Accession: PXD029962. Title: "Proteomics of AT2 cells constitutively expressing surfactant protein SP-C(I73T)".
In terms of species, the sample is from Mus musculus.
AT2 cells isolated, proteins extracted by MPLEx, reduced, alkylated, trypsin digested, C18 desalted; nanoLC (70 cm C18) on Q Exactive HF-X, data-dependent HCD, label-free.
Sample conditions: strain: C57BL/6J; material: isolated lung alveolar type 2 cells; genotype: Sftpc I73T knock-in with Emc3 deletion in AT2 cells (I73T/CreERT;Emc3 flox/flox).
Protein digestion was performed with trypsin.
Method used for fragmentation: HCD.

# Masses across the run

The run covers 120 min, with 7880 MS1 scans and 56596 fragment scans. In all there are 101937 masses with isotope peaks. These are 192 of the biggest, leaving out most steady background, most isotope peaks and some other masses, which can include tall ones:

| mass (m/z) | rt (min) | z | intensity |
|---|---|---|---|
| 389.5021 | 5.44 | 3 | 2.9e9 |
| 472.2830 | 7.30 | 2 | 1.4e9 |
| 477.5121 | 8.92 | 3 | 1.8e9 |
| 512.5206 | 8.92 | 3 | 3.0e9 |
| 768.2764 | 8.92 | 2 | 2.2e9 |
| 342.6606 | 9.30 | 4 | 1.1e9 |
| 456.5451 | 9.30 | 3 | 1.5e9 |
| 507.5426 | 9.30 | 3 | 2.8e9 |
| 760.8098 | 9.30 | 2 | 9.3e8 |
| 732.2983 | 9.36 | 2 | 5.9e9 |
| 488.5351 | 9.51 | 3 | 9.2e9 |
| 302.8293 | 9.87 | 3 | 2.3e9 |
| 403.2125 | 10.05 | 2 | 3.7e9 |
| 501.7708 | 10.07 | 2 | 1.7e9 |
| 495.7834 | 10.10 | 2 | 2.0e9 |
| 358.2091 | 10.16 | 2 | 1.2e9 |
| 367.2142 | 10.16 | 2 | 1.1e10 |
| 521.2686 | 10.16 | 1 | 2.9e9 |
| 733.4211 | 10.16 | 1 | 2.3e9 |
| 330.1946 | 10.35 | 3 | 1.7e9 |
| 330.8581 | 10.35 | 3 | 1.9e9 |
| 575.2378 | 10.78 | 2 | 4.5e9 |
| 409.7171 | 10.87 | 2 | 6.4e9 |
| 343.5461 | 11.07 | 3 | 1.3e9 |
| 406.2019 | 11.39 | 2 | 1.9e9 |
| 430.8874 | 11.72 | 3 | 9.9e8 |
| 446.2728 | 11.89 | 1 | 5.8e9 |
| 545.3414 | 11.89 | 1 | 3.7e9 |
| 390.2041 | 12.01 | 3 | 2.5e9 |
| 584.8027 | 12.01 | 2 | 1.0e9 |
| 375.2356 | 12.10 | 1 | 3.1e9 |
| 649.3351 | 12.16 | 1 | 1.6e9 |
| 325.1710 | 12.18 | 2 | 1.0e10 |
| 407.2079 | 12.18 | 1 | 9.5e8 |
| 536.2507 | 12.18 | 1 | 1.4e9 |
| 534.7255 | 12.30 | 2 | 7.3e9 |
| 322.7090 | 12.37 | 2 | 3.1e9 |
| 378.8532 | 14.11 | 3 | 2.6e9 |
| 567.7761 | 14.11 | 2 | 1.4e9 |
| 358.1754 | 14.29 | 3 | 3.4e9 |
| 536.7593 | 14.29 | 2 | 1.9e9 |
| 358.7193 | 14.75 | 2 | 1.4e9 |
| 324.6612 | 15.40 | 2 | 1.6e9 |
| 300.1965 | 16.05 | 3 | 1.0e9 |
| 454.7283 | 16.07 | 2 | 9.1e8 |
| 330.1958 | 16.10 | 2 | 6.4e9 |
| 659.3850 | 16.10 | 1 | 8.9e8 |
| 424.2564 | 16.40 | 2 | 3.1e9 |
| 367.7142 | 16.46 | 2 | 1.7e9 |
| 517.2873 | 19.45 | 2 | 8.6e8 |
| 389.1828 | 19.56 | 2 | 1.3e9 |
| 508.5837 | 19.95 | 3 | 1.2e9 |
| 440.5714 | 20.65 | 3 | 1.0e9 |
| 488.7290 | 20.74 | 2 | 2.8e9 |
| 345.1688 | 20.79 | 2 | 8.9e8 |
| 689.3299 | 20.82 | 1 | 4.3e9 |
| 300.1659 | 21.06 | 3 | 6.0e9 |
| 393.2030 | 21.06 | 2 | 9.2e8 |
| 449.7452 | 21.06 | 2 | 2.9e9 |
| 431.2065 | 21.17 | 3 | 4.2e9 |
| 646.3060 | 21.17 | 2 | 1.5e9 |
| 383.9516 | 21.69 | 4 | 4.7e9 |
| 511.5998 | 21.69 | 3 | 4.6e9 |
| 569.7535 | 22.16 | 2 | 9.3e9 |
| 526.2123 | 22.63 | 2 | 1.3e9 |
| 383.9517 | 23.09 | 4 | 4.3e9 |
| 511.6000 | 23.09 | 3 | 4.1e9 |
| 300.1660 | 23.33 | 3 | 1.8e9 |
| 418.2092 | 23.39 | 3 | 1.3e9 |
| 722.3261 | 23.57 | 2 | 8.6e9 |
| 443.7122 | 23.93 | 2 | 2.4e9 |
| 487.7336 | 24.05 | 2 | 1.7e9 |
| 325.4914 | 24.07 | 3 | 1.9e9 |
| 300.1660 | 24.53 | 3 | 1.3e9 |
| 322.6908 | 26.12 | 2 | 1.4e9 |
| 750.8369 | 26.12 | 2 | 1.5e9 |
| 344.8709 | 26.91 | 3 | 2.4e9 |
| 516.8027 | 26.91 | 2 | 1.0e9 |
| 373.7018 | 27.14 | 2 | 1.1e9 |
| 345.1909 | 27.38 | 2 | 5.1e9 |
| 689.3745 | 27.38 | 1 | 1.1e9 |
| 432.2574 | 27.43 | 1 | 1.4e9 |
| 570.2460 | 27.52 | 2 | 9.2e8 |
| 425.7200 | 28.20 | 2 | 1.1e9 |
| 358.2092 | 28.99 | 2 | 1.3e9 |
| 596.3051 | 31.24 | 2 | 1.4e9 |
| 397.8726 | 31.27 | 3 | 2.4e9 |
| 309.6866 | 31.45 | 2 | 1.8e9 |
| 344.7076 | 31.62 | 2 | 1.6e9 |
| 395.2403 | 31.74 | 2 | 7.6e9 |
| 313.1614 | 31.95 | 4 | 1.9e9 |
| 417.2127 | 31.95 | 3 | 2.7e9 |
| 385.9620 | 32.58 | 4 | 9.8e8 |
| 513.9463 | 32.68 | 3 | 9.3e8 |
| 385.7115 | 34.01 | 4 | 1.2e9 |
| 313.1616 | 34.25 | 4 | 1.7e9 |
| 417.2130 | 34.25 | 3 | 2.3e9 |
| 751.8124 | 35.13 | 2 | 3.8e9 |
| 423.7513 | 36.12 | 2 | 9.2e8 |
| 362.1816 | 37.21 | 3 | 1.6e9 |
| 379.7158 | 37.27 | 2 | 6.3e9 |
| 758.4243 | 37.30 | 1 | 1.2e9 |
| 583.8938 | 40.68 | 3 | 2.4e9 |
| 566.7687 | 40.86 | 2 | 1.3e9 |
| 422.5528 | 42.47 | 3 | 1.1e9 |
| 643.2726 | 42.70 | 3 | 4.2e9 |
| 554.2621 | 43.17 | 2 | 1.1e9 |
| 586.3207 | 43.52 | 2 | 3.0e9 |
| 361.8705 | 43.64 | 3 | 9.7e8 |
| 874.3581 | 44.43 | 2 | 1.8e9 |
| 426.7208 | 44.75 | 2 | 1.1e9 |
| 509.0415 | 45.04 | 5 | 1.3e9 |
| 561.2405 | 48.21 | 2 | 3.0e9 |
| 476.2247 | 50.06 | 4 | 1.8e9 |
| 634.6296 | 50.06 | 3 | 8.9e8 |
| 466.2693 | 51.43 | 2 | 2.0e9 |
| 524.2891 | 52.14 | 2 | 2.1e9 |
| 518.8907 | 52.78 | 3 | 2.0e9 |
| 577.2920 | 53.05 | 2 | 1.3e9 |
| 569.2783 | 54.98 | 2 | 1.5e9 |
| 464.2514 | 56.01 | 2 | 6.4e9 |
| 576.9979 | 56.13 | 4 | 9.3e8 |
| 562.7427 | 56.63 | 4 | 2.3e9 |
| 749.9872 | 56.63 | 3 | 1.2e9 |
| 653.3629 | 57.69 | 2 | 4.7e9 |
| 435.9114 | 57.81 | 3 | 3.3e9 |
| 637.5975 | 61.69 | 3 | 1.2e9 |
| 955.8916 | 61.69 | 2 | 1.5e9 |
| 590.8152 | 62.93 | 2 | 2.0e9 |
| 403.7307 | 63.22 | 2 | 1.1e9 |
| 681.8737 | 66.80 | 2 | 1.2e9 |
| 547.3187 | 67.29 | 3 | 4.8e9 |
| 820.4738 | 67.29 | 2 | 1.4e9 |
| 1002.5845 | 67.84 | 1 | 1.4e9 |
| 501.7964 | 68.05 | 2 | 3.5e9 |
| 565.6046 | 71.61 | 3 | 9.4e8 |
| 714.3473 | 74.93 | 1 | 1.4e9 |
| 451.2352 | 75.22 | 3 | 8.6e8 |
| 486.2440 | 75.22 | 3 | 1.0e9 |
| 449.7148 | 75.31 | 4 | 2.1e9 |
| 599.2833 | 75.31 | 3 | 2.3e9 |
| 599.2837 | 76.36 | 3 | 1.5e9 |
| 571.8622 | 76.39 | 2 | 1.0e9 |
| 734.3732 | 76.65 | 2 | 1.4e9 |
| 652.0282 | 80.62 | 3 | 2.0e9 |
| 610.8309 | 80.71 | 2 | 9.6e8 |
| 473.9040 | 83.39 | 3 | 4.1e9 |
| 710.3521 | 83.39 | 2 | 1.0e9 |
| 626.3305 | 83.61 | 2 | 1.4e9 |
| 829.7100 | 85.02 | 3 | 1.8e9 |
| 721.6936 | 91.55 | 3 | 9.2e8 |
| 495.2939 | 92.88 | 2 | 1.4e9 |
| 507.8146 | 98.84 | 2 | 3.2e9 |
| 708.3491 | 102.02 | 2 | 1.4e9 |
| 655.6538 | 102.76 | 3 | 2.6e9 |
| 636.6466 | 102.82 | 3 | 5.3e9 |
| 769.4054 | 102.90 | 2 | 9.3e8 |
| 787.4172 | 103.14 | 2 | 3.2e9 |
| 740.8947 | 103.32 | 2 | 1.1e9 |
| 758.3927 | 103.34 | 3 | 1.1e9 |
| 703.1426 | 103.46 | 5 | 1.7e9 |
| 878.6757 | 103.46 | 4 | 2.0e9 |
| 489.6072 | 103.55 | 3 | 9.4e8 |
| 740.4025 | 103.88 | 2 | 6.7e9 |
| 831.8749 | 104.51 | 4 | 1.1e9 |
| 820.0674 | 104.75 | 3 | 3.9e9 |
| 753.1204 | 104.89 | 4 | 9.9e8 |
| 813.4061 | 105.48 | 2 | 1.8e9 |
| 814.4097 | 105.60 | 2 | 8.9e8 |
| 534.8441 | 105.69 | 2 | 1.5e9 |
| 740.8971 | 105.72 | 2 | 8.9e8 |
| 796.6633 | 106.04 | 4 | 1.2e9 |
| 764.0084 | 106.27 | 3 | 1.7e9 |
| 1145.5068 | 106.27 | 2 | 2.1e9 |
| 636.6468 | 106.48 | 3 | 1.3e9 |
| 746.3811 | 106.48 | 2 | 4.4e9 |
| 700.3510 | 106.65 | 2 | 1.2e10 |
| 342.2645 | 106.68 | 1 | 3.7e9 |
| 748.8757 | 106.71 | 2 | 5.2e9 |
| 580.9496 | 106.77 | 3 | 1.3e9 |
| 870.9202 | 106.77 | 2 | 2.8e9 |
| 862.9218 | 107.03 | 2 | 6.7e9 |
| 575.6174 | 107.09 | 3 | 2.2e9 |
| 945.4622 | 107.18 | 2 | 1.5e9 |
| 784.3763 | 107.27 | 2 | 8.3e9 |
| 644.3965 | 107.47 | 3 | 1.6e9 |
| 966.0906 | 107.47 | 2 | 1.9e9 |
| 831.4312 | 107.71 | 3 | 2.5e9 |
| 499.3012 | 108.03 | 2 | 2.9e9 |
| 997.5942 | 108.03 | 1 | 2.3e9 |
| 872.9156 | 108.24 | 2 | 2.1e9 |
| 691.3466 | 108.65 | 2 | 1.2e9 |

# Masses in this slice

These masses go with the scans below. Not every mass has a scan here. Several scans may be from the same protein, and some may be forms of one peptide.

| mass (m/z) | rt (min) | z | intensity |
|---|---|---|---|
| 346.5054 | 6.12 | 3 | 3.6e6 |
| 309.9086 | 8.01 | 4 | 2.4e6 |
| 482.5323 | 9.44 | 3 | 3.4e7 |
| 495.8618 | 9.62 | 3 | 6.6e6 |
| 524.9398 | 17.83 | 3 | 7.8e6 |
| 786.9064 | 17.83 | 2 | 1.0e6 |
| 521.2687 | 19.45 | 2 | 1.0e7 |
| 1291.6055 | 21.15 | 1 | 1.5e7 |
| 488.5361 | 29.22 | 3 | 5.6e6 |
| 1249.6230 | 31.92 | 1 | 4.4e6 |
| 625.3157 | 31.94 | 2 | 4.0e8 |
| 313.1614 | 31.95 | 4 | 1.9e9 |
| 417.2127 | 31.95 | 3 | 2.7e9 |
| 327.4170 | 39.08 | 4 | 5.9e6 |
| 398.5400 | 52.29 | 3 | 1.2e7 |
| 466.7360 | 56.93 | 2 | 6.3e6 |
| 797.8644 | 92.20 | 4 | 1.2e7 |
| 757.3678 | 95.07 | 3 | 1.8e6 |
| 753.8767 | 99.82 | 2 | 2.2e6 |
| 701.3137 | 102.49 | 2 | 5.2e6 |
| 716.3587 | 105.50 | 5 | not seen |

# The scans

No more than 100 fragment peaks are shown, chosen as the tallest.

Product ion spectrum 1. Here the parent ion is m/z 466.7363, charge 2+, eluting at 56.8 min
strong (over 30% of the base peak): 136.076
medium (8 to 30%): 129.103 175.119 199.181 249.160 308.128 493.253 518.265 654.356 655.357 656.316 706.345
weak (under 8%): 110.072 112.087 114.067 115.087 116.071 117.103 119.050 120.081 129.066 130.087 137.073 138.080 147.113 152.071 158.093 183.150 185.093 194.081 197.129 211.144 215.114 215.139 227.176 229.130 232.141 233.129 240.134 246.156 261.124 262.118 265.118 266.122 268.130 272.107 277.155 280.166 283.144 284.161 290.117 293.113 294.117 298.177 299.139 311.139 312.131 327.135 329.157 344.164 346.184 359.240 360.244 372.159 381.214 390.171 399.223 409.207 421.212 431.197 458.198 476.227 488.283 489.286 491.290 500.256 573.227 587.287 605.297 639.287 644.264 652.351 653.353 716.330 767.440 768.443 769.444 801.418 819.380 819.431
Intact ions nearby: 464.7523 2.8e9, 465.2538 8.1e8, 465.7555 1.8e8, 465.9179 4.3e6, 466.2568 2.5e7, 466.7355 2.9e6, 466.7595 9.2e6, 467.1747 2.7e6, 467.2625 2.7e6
Best hit: LYYFNGR (99%)
Explained peaks:
112.087 → Imm-R-17
120.081 → Imm-F
136.076 → Imm-Y
158.093 → y1-17
175.119 → y1
215.114 → y2-17
232.141 → y2
249.160 → a2
262.118 → int FN
277.155 → b2
283.144 → int YF-28
299.139 → int YY-28
311.139 → int YF
327.135 → int YY
329.157 → y3-17
346.184 → y3
476.227 → y4-17
493.253 → y4
587.287 → b4
639.287 → y5-17
656.316 → y5
819.380 → y6

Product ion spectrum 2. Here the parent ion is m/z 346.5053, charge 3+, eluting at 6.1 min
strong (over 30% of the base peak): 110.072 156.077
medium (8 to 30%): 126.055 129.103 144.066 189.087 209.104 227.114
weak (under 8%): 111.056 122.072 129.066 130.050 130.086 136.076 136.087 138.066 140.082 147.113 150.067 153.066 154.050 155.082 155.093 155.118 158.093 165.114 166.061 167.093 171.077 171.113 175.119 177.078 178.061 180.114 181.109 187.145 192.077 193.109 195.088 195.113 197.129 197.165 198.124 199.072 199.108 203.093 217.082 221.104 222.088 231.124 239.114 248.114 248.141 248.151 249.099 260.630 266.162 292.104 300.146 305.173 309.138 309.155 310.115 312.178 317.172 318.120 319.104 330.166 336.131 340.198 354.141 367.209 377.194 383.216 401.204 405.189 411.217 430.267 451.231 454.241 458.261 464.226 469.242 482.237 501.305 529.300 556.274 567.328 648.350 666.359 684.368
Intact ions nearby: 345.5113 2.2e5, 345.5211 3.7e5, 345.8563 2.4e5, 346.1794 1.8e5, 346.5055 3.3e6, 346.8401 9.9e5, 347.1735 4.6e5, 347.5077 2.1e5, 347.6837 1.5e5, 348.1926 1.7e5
Best hit: DTHKSEIAH (99%)
Explained peaks:
110.072 → Imm-H
138.066 → y1-18
156.077 → y1
189.087 → a2
199.072 → b2-18
209.104 → y2-18
217.082 → b2
221.104 → int TH-18
227.114 → y2
239.114 → int TH
266.162 → int HK
330.166 → int SEI
336.131 → b3-18
340.198 → y3
354.141 → b3
367.209 → int THK
401.204 → int SEIA
411.217 → y7^2
451.231 → y4-18
454.241 → a4
458.261 → int KSEI
464.226 → b4-18
469.242 → y4
482.237 → b4
556.274 → y5
666.359 → y6-18
684.368 → y6

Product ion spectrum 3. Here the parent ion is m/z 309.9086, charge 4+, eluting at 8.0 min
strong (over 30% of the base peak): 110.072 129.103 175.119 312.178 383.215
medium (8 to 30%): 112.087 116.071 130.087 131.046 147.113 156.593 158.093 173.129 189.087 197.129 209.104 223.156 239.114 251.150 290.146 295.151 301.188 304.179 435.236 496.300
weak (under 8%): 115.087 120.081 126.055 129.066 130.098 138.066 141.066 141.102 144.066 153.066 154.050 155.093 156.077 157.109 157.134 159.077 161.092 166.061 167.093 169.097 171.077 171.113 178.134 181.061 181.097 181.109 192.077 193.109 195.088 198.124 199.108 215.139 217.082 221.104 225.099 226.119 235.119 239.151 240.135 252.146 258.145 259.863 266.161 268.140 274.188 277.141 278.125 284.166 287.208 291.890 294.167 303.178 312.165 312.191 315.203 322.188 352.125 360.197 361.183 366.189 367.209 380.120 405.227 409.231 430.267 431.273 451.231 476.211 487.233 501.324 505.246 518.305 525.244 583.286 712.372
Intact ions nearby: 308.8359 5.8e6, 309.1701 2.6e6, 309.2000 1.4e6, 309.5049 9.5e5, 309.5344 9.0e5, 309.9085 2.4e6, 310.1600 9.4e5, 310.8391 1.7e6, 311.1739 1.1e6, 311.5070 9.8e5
Best hit: DTHK[Carbamyl]SEIAHR (55%); or [Carbamyl]-DTHKSEIAHR (30%); or other (15%)
Localization is not certain.
Explained peaks (first sequence):
110.072 → Imm-H
112.087 → Imm-R-17
156.593 → y2^2
157.109 → y1-18
158.093 → y1-17
175.119 → y1
181.109 → int AH-28
189.087 → a2
209.104 → int AH
217.082 → b2
221.104 → int TH-18
239.114 → int TH
294.167 → y2-18
295.151 → y2-17
312.178 → y2
322.188 → int IAH
366.189 → y3-17
383.215 → y3
451.231 → int EIAH
496.300 → y4
525.244 → b4
712.372 → y6

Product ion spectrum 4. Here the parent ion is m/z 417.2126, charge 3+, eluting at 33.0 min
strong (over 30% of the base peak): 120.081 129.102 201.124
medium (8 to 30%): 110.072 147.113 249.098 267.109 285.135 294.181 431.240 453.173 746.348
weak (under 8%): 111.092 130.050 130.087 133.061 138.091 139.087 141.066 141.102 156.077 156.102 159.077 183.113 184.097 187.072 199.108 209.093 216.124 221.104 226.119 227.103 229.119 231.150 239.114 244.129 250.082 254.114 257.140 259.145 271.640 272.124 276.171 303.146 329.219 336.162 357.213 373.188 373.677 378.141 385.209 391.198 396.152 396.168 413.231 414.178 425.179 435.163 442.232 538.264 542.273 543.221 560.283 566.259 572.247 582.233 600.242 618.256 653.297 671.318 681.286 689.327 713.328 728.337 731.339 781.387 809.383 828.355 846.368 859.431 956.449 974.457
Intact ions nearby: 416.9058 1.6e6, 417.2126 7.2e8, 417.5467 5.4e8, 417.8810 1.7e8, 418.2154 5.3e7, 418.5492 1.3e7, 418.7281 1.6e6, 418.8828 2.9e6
Best hit: FKDLGEEHFK (99%)
Explained peaks:
110.072 → Imm-H
120.081 → Imm-F
129.102 → y1-18
130.087 → y1-17
147.113 → y1
159.077 → int GE-28
187.072 → int GE
201.124 → int DL-28
216.124 → y3^2
229.119 → int DL
239.114 → int EH-28
244.129 → b4-17^2
249.098 → int EH-18
257.140 → int HF-28
259.145 → b2-17
267.109 → int EH
271.640 → y4-18^2
276.171 → b2
285.135 → int HF
294.181 → y2
336.162 → y5-18^2
357.213 → int KDL
373.188 → b3-18
373.677 → y6^2
378.141 → int EEH-18
391.198 → b3
396.152 → int EEH
396.168 → int EHF-18
413.231 → y3-18
414.178 → int EHF
431.240 → y3
453.173 → int GEEH
542.273 → y4-18
543.221 → int EEHF
560.283 → y4
671.318 → y5-18
689.327 → y5
728.337 → y6-18
746.348 → y6
859.431 → y7
956.449 → b8
974.457 → y8

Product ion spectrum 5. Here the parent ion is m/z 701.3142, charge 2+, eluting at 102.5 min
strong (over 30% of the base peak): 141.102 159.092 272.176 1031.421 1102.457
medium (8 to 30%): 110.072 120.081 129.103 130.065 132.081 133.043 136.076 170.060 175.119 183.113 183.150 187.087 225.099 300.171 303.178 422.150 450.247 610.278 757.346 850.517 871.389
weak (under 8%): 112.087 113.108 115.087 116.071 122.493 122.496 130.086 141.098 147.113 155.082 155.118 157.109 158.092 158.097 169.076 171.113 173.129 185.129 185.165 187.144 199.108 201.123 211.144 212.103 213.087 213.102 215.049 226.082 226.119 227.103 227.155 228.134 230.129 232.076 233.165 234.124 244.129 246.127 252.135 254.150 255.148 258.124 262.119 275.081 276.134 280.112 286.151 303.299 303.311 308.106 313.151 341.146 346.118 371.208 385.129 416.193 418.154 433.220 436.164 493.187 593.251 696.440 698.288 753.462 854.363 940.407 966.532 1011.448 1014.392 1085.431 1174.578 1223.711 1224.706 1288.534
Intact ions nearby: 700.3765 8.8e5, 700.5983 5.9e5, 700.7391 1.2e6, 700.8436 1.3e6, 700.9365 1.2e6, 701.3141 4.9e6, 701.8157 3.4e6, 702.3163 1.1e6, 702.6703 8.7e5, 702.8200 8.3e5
Best hit: LWAC[Carbamidomethyl]NFC[Carbamidomethyl]FQR (99%)
Explained peaks:
112.087 → Imm-R-17
120.081 → Imm-F
133.043 → Imm-C(cam)
157.109 → y1-18
158.092 → y1-17
159.092 → Imm-W
175.119 → y1
230.129 → int WA-28
232.076 → int AC[Carbamidomethyl]
234.124 → int NF-28
258.124 → int WA
262.119 → int NF
272.176 → a2
275.081 → int C[Carbamidomethyl]N
276.134 → int FQ
280.112 → int FC[Carbamidomethyl]-28
286.151 → y2-17
300.171 → b2
303.178 → y2
308.106 → int FC[Carbamidomethyl]
346.118 → int AC[Carbamidomethyl]N
371.208 → b3
418.154 → int WAC[Carbamidomethyl]
422.150 → int C[Carbamidomethyl]NF
433.220 → y3-17
436.164 → int C[Carbamidomethyl]FQ
450.247 → y3
493.187 → int AC[Carbamidomethyl]NF
593.251 → y4-17
610.278 → y4
757.346 → y5
854.363 → y6-17
871.389 → y6
1014.392 → y7-17
1031.421 → y7
1085.431 → y8-17
1102.457 → y8
1288.534 → y9

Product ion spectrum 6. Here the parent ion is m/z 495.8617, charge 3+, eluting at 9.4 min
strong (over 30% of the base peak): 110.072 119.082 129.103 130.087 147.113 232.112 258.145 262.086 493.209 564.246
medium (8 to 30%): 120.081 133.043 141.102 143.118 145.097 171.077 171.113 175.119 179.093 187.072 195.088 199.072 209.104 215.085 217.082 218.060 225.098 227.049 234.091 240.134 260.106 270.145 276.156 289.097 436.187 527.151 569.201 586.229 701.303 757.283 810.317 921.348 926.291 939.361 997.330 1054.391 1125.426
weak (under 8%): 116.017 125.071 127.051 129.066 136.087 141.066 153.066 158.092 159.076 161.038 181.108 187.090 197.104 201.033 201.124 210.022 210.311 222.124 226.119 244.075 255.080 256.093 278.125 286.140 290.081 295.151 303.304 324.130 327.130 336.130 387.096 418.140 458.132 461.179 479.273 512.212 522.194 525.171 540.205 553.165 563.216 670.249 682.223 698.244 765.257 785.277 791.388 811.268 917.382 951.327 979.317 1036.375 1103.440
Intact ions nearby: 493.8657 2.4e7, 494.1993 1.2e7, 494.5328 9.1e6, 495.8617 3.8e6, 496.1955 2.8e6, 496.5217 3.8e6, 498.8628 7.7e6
Best hit: TC[Carbamidomethyl]VADESHAGC[Carbamidomethyl]EK, carrying a sodium ion in place of a proton (+21.982 Da) at an undetermined site (90%)
Explained peaks:
110.072 → Imm-H
129.103 → y1-18
130.087 → y1-17
133.043 → Imm-C(cam)
147.113 → y1
234.091 → a2
244.075 → b2-18
258.145 → y2-18
262.086 → b2
276.156 → y2
289.097 → int AGC[Carbamidomethyl]
418.140 → int AGC[Carbamidomethyl]E
436.187 → y3
493.209 → y4
563.216 → y10^2
564.246 → y5
569.201 → b5
670.249 → a6
698.244 → b6
701.303 → y6
757.283 → a7
785.277 → b7
917.382 → y8
1036.375 → y9-18
1054.391 → y9
1125.426 → y10

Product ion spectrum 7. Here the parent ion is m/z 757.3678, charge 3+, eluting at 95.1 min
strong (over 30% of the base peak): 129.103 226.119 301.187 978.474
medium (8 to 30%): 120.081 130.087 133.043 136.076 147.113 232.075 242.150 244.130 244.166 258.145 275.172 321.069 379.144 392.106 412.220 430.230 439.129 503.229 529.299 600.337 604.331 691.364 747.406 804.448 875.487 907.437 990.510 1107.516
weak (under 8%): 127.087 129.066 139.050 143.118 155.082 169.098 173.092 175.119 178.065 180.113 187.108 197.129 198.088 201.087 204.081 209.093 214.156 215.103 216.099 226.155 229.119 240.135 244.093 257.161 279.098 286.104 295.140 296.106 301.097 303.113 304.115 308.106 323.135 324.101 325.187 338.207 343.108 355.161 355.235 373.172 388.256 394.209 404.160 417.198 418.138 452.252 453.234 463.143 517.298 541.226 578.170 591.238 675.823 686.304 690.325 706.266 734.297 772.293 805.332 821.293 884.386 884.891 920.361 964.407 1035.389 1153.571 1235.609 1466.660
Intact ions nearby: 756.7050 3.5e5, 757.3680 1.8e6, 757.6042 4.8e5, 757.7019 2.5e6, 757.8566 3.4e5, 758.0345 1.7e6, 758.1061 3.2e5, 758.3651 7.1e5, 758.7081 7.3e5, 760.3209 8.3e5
Best hit: QLLDQGSSQC[Carbamidomethyl]YDALSSELQK (90%)
Explained peaks:
129.103 → y1-18
130.087 → y1-17
133.043 → Imm-C(cam)
136.076 → Imm-Y
147.113 → y1
214.156 → a2
242.150 → b2
257.161 → y2-18
258.145 → y2-17
275.172 → y2
338.207 → b3-17
355.235 → b3
388.256 → y3
452.252 → b4-18
453.234 → b4-17
517.298 → y4
604.331 → y5
691.364 → y6
804.448 → y7
875.487 → y8
990.510 → y9
1153.571 → y10

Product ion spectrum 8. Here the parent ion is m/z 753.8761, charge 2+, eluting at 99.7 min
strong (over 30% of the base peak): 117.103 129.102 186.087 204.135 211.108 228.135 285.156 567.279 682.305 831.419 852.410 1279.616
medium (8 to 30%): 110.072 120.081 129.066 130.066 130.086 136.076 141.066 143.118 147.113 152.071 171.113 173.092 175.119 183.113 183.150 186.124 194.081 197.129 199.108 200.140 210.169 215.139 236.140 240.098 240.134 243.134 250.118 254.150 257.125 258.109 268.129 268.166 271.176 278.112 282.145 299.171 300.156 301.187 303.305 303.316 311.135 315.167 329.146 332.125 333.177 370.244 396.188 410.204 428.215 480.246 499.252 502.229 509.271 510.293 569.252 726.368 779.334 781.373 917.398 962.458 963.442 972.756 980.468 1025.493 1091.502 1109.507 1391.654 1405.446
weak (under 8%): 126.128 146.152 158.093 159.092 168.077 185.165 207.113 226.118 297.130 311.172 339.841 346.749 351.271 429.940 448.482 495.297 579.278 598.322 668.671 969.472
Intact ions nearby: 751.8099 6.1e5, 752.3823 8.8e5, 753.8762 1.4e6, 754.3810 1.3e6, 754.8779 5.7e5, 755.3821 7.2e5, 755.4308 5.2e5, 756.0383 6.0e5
Best hit: VQGLEQAVDSFEGK (99%)
Explained peaks:
120.081 → Imm-F
129.102 → y1-18
130.086 → y1-17
143.118 → int GL-28
147.113 → y1
158.093 → int QG-28
171.113 → int GL
186.087 → int QG
186.124 → y2-18
200.140 → a2
204.135 → y2
211.108 → b2-17
215.139 → int LE-28
228.135 → b2
240.098 → int EQ-18
243.134 → int LE
258.109 → int EQ
268.129 → b3-17
282.145 → int GLE-18
285.156 → b3
299.171 → int QGL
300.156 → int GLE
311.135 → int EQA-18
315.167 → y3-18
329.146 → int EQA
333.177 → y3
428.215 → int QGLE
480.246 → y4
509.271 → b5-18
567.279 → y5
682.305 → y6
781.373 → y7
852.410 → y8
962.458 → y9-18
963.442 → y9-17
980.468 → y9
1091.502 → y10-18
1109.507 → y10
1279.616 → y12

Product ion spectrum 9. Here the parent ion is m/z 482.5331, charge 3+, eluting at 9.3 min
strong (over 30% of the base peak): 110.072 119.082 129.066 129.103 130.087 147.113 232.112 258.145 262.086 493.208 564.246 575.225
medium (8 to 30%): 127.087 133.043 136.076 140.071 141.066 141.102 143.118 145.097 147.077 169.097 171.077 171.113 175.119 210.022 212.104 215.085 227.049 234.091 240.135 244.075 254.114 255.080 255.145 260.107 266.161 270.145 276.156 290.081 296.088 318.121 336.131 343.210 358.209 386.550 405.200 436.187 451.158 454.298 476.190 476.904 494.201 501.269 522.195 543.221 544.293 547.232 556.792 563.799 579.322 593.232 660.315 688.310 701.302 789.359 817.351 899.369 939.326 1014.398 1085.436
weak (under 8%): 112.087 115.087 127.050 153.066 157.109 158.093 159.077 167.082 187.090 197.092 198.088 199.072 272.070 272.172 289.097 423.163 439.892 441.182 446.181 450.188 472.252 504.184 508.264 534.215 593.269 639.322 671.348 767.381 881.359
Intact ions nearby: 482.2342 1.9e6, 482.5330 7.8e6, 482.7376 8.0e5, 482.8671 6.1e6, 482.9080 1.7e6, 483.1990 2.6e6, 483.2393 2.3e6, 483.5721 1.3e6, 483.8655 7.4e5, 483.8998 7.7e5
Relative to scan 6, this peptide measures about 39.99 Da lighter. The peaks in common include that scan's b2, y1, y2, y3, y4, y5 and y6. Shifted by that mass, divided by the ion's charge: that scan's y9 to 1014.398, y10 to 1085.436, y10^2 to 543.221.
Best hit: TC[Carbamidomethyl]VADES[Dehydrated]HAGC[Carbamidomethyl]EK (55%); or TC[Carbamidomethyl]VADE[Dehydrated]SHAGC[Carbamidomethyl]EK (35%)
Localization is not certain.
Explained peaks (first sequence):
110.072 → Imm-H
129.103 → y1-18
130.087 → y1-17
133.043 → Imm-C(cam)
147.113 → y1
234.091 → a2
244.075 → b2-18
258.145 → y2-18
262.086 → b2
276.156 → y2
289.097 → int AGC[Carbamidomethyl]
318.121 → int ES[Dehydrated]H-18
336.131 → int ES[Dehydrated]H
436.187 → y3
441.182 → y8-18^2
450.188 → y8^2
451.158 → int DES[Dehydrated]H
493.208 → y4
534.215 → y10-18^2
543.221 → y10^2
564.246 → y5
701.302 → y6
881.359 → y8-18
899.369 → y8
1014.398 → y9
1085.436 → y10

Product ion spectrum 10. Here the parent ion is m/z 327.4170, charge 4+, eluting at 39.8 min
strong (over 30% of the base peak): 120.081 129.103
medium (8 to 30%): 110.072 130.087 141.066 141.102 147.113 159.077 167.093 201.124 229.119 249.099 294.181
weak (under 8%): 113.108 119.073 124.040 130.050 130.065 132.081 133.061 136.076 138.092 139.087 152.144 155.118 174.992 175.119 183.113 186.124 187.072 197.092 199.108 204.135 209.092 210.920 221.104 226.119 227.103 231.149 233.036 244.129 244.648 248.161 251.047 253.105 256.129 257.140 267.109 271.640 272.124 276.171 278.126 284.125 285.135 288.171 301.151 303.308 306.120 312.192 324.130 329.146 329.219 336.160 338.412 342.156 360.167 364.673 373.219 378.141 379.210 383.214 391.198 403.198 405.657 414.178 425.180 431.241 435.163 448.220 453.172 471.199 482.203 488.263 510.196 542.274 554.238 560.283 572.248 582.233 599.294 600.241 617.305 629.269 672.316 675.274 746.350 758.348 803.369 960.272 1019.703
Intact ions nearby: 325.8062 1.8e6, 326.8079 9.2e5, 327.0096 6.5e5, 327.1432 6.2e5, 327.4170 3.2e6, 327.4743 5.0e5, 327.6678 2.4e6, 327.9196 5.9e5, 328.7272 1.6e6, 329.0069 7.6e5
Best hit: FKDLGEEH[Carbamidomethyl]FK (35%); or [Carbamidomethyl]-FKDLGEEHFK (15%); or FKDLGEE[Carbamidomethyl]HFK (10%); or FKDLGE[Carbamidomethyl]EHFK (5%); or other (35%)
Localization is not certain.
Explained peaks (first sequence):
110.072 → Imm-H
120.081 → Imm-F
129.103 → y1-18
130.087 → y1-17
147.113 → y1
244.129 → b4-17^2
276.171 → b2
294.181 → y2
364.673 → y5-18^2
391.198 → b3
435.163 → int EEH[Carbamidomethyl]-18
453.172 → int EEH[Carbamidomethyl]
471.199 → int EH[Carbamidomethyl]F
488.263 → y3
510.196 → int GEEH[Carbamidomethyl]
599.294 → y4-18
600.241 → int EEH[Carbamidomethyl]F
617.305 → y4
746.350 → y5
803.369 → y6

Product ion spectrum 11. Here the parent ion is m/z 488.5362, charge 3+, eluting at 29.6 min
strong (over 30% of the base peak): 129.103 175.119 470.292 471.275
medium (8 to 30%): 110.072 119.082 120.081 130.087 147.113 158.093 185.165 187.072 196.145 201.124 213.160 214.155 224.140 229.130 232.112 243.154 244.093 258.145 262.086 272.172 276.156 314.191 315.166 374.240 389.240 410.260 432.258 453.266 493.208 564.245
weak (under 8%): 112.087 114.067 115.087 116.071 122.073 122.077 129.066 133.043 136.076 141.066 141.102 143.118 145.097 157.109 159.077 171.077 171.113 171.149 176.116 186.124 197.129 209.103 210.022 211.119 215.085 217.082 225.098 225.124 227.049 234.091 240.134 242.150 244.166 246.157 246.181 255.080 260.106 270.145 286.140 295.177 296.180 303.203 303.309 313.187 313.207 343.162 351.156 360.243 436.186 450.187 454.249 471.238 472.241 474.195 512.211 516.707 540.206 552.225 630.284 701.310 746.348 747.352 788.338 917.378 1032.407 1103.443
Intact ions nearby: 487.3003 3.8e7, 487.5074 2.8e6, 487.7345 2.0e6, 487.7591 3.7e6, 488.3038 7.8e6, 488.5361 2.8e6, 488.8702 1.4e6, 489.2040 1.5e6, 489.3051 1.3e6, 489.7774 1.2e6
Compared with scan 6, this peptide measures about 21.98 Da lighter. Shared peaks include that scan's b2, y1, y2, y3, y4, y5, y6 and y8. Shifted by that mass, divided by the ion's charge: scan 6's y9 to 1032.407, y10 to 1103.443, y10^2 to 552.225.
Best hit: TC[Carbamidomethyl]VADESHAGC[Carbamidomethyl]EK (99%)
Explained peaks:
110.072 → Imm-H
129.103 → y1-18
130.087 → y1-17
133.043 → Imm-C(cam)
147.113 → y1
234.091 → a2
258.145 → y2-18
262.086 → b2
276.156 → y2
351.156 → y6^2
436.186 → y3
450.187 → y8-18^2
493.208 → y4
516.707 → y9^2
552.225 → y10^2
564.245 → y5
701.310 → y6
788.338 → y7
917.378 → y8
1032.407 → y9
1103.443 → y10

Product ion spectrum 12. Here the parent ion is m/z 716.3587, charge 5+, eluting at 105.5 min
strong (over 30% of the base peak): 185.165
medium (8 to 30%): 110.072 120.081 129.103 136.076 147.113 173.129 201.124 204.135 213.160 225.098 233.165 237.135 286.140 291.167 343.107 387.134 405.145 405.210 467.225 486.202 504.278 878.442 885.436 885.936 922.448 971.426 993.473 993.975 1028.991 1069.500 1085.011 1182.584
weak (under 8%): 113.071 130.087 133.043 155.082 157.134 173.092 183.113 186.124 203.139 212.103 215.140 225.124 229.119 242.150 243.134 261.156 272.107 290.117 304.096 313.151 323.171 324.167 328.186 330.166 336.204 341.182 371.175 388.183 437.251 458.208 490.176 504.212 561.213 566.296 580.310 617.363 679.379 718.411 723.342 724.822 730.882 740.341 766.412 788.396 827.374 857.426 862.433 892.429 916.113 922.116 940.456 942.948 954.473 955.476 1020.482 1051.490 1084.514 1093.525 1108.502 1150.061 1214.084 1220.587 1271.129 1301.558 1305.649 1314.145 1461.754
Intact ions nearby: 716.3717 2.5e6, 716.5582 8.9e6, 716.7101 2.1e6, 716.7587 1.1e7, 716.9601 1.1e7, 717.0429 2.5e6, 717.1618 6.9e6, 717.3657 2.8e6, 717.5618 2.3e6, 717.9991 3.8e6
Best hit: unassigned

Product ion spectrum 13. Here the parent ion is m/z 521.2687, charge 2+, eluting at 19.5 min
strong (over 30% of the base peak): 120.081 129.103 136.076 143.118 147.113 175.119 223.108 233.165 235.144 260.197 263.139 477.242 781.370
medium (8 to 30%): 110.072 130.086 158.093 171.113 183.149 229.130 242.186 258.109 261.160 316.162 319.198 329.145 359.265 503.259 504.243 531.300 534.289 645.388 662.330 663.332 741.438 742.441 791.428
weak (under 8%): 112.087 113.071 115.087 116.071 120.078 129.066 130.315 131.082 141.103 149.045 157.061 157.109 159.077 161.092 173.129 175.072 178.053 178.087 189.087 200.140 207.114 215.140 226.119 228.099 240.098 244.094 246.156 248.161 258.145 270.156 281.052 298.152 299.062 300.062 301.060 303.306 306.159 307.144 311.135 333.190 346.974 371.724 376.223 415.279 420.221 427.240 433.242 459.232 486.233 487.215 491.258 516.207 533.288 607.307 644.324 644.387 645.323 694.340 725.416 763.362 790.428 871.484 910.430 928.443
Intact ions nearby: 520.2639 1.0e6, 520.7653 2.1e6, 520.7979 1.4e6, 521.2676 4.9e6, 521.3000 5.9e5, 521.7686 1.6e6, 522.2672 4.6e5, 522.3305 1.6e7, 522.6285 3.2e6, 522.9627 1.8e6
Best hit: LFSSSSNATK (90%)
Explained peaks:
120.081 → Imm-F
129.103 → y1-18
130.086 → y1-17
147.113 → y1
233.165 → a2
248.161 → y2
261.160 → b2
319.198 → y3
433.242 → y4
504.243 → b5-18
607.307 → y6
694.340 → y7
763.362 → y8-18
781.370 → y8
910.430 → y9-18
928.443 → y9

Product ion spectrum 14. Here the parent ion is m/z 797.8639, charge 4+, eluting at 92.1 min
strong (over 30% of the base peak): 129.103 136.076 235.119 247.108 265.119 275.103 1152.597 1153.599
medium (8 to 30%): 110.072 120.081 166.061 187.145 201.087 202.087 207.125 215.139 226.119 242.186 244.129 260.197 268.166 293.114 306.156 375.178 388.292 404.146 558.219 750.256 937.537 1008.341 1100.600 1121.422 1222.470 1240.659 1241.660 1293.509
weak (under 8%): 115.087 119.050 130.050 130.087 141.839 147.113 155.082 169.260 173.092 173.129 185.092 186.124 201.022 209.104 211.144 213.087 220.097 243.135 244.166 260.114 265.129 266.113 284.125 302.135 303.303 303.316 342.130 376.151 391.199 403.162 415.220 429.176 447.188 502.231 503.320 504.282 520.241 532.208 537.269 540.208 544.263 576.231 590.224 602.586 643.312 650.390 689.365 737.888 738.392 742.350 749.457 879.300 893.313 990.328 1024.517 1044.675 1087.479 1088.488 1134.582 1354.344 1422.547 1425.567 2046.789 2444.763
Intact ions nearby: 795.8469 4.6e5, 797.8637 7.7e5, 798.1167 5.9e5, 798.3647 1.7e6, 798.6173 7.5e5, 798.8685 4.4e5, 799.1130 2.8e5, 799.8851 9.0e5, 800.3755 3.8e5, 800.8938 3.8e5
Best hit: unassigned

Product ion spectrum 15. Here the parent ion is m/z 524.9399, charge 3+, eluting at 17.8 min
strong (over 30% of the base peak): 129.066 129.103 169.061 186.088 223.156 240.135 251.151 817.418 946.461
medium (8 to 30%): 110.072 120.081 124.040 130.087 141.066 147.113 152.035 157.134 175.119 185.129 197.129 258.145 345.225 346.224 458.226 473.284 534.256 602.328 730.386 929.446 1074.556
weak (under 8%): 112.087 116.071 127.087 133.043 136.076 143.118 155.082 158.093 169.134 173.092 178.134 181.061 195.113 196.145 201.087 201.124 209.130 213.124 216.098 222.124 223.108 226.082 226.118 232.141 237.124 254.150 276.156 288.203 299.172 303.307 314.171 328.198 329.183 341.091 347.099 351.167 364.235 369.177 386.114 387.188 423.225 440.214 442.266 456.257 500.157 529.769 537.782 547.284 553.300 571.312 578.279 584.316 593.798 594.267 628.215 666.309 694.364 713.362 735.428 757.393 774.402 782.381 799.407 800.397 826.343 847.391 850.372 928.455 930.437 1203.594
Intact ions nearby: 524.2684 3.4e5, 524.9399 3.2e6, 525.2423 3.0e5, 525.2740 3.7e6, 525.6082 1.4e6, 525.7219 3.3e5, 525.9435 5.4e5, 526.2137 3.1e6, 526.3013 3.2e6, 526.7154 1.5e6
Best hit: GQLAEKESQEQGLR (99%)
Explained peaks:
112.087 → Imm-R-17
158.093 → a2
169.061 → b2-17
175.119 → y1
186.088 → b2
288.203 → y2
299.172 → b3
314.171 → int LAE
328.198 → y3-17
329.183 → int AEK
345.225 → y3
369.177 → int EKE-18
387.188 → int EKE
442.266 → int LAEK
456.257 → y4-17
458.226 → int AEKE
473.284 → y4
537.782 → y9^2
584.316 → y5-18
602.328 → y5
694.364 → y12^2
713.362 → y6-17
730.386 → y6
799.407 → y7-18
800.397 → y7-17
817.418 → y7
928.455 → y8-18
946.461 → y8
1074.556 → y9
1203.594 → y10

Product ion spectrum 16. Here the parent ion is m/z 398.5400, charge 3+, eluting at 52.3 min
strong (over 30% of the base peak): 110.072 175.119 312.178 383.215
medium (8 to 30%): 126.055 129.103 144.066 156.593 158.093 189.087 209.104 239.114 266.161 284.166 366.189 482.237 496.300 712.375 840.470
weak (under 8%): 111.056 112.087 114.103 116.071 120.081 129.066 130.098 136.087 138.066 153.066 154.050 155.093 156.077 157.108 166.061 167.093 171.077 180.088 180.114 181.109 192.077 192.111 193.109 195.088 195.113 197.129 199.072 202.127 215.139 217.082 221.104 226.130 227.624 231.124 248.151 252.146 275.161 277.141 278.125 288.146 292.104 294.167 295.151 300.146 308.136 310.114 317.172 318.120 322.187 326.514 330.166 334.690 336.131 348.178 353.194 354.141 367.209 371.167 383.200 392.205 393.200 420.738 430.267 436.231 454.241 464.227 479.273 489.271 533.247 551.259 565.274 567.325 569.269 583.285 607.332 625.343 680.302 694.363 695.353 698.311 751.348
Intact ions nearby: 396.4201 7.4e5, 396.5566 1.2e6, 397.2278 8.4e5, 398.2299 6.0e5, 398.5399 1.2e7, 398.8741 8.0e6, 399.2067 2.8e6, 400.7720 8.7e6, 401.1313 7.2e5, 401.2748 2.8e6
Compared with scan 2, this peptide measures about 156.10 Da heavier. Recurring here: that scan's b2, b3 and b4. Moved by the same mass: that scan's y1 to 312.178 (y2 here), y2 to 383.215 (y3 here), y3 to 496.300 (y4 here), y4 to 625.343 (y5 here), y5 to 712.375 (y6 here).
Best hit: DTHKSEIAHR (99%)
Explained peaks:
110.072 → Imm-H
112.087 → Imm-R-17
156.593 → y2^2
157.108 → y1-18
158.093 → y1-17
175.119 → y1
181.109 → int AH-28
189.087 → a2
192.111 → y3^2
199.072 → b2-18
209.104 → int AH
217.082 → b2
221.104 → int TH-18
239.114 → int TH
266.161 → int HK
294.167 → y2-18
295.151 → y2-17
312.178 → y2
322.187 → int IAH
326.514 → y8^3
330.166 → int SEI
336.131 → b3-18
348.178 → y6-17^2
353.194 → int HKS
354.141 → b3
366.189 → y3-17
367.209 → int THK
383.215 → y3
420.738 → y7^2
454.241 → a4
464.227 → b4-18
479.273 → y4-17
482.237 → b4
489.271 → y8^2
496.300 → y4
551.259 → b5-18
569.269 → b5
607.332 → y5-18
625.343 → y5
680.302 → b6-18
694.363 → y6-18
695.353 → y6-17
698.311 → b6
712.375 → y6
840.470 → y7

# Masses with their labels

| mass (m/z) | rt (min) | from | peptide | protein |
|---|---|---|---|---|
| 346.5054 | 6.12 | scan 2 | DTHKSEIAH | ALB of Bos taurus, a contaminant |
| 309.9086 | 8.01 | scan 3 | DTHK[Carbamyl]SEIAHR (site uncertain) | ALB of Bos taurus, a contaminant |
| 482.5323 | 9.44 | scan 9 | TC[Carbamidomethyl]VADES[Dehydrated]HAGC[Carbamidomethyl]EK (site uncertain) | ALB of Bos taurus, a contaminant |
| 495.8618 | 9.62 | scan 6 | TC[Carbamidomethyl]VADESHAGC[Carbamidomethyl]EK and a sodium ion in place of a proton (+21.982 Da), position not fixed by the fragments | ALB of Bos taurus, a contaminant |
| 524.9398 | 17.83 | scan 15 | GQLAEKESQEQGLR | Hip1r |
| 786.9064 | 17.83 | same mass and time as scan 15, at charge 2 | GQLAEKESQEQGLR | Hip1r |
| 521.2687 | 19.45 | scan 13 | LFSSSSNATK | Spag9 |
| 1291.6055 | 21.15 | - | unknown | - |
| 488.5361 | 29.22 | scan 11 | TC[Carbamidomethyl]VADESHAGC[Carbamidomethyl]EK | ALB of Bos taurus, a contaminant |
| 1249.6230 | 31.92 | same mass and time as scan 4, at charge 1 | FKDLGEEHFK | ALB of Bos taurus, a contaminant |
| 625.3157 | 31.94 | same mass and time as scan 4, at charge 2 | FKDLGEEHFK | ALB of Bos taurus, a contaminant |
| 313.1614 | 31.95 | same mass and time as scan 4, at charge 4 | FKDLGEEHFK | ALB of Bos taurus, a contaminant |
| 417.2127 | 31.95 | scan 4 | FKDLGEEHFK | ALB of Bos taurus, a contaminant |
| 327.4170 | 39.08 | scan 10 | FKDLGEEH[Carbamidomethyl]FK (only a guess) | ALB of Bos taurus, a contaminant, if the peptide is right |
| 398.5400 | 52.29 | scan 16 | DTHKSEIAHR | ALB of Bos taurus, a contaminant |
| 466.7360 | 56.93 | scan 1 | LYYFNGR | Gsta4 |
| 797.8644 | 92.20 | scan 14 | unknown | - |
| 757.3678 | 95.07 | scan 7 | QLLDQGSSQC[Carbamidomethyl]YDALSSELQK | Gnpat |
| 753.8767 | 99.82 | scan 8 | VQGLEQAVDSFEGK | Bag3 |
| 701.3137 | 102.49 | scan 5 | LWAC[Carbamidomethyl]NFC[Carbamidomethyl]FQR | Sec23b |
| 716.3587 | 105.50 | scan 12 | unknown | - |

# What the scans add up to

- Scans 2, 3, 4, 6, 9, 11 and 16: 4 peptides of Albumin (ALB, P02769, Bos taurus), a common contaminant. These scans cover residues 25-44 and 76-88 of its 607 residues. Scan 10 may belong here too.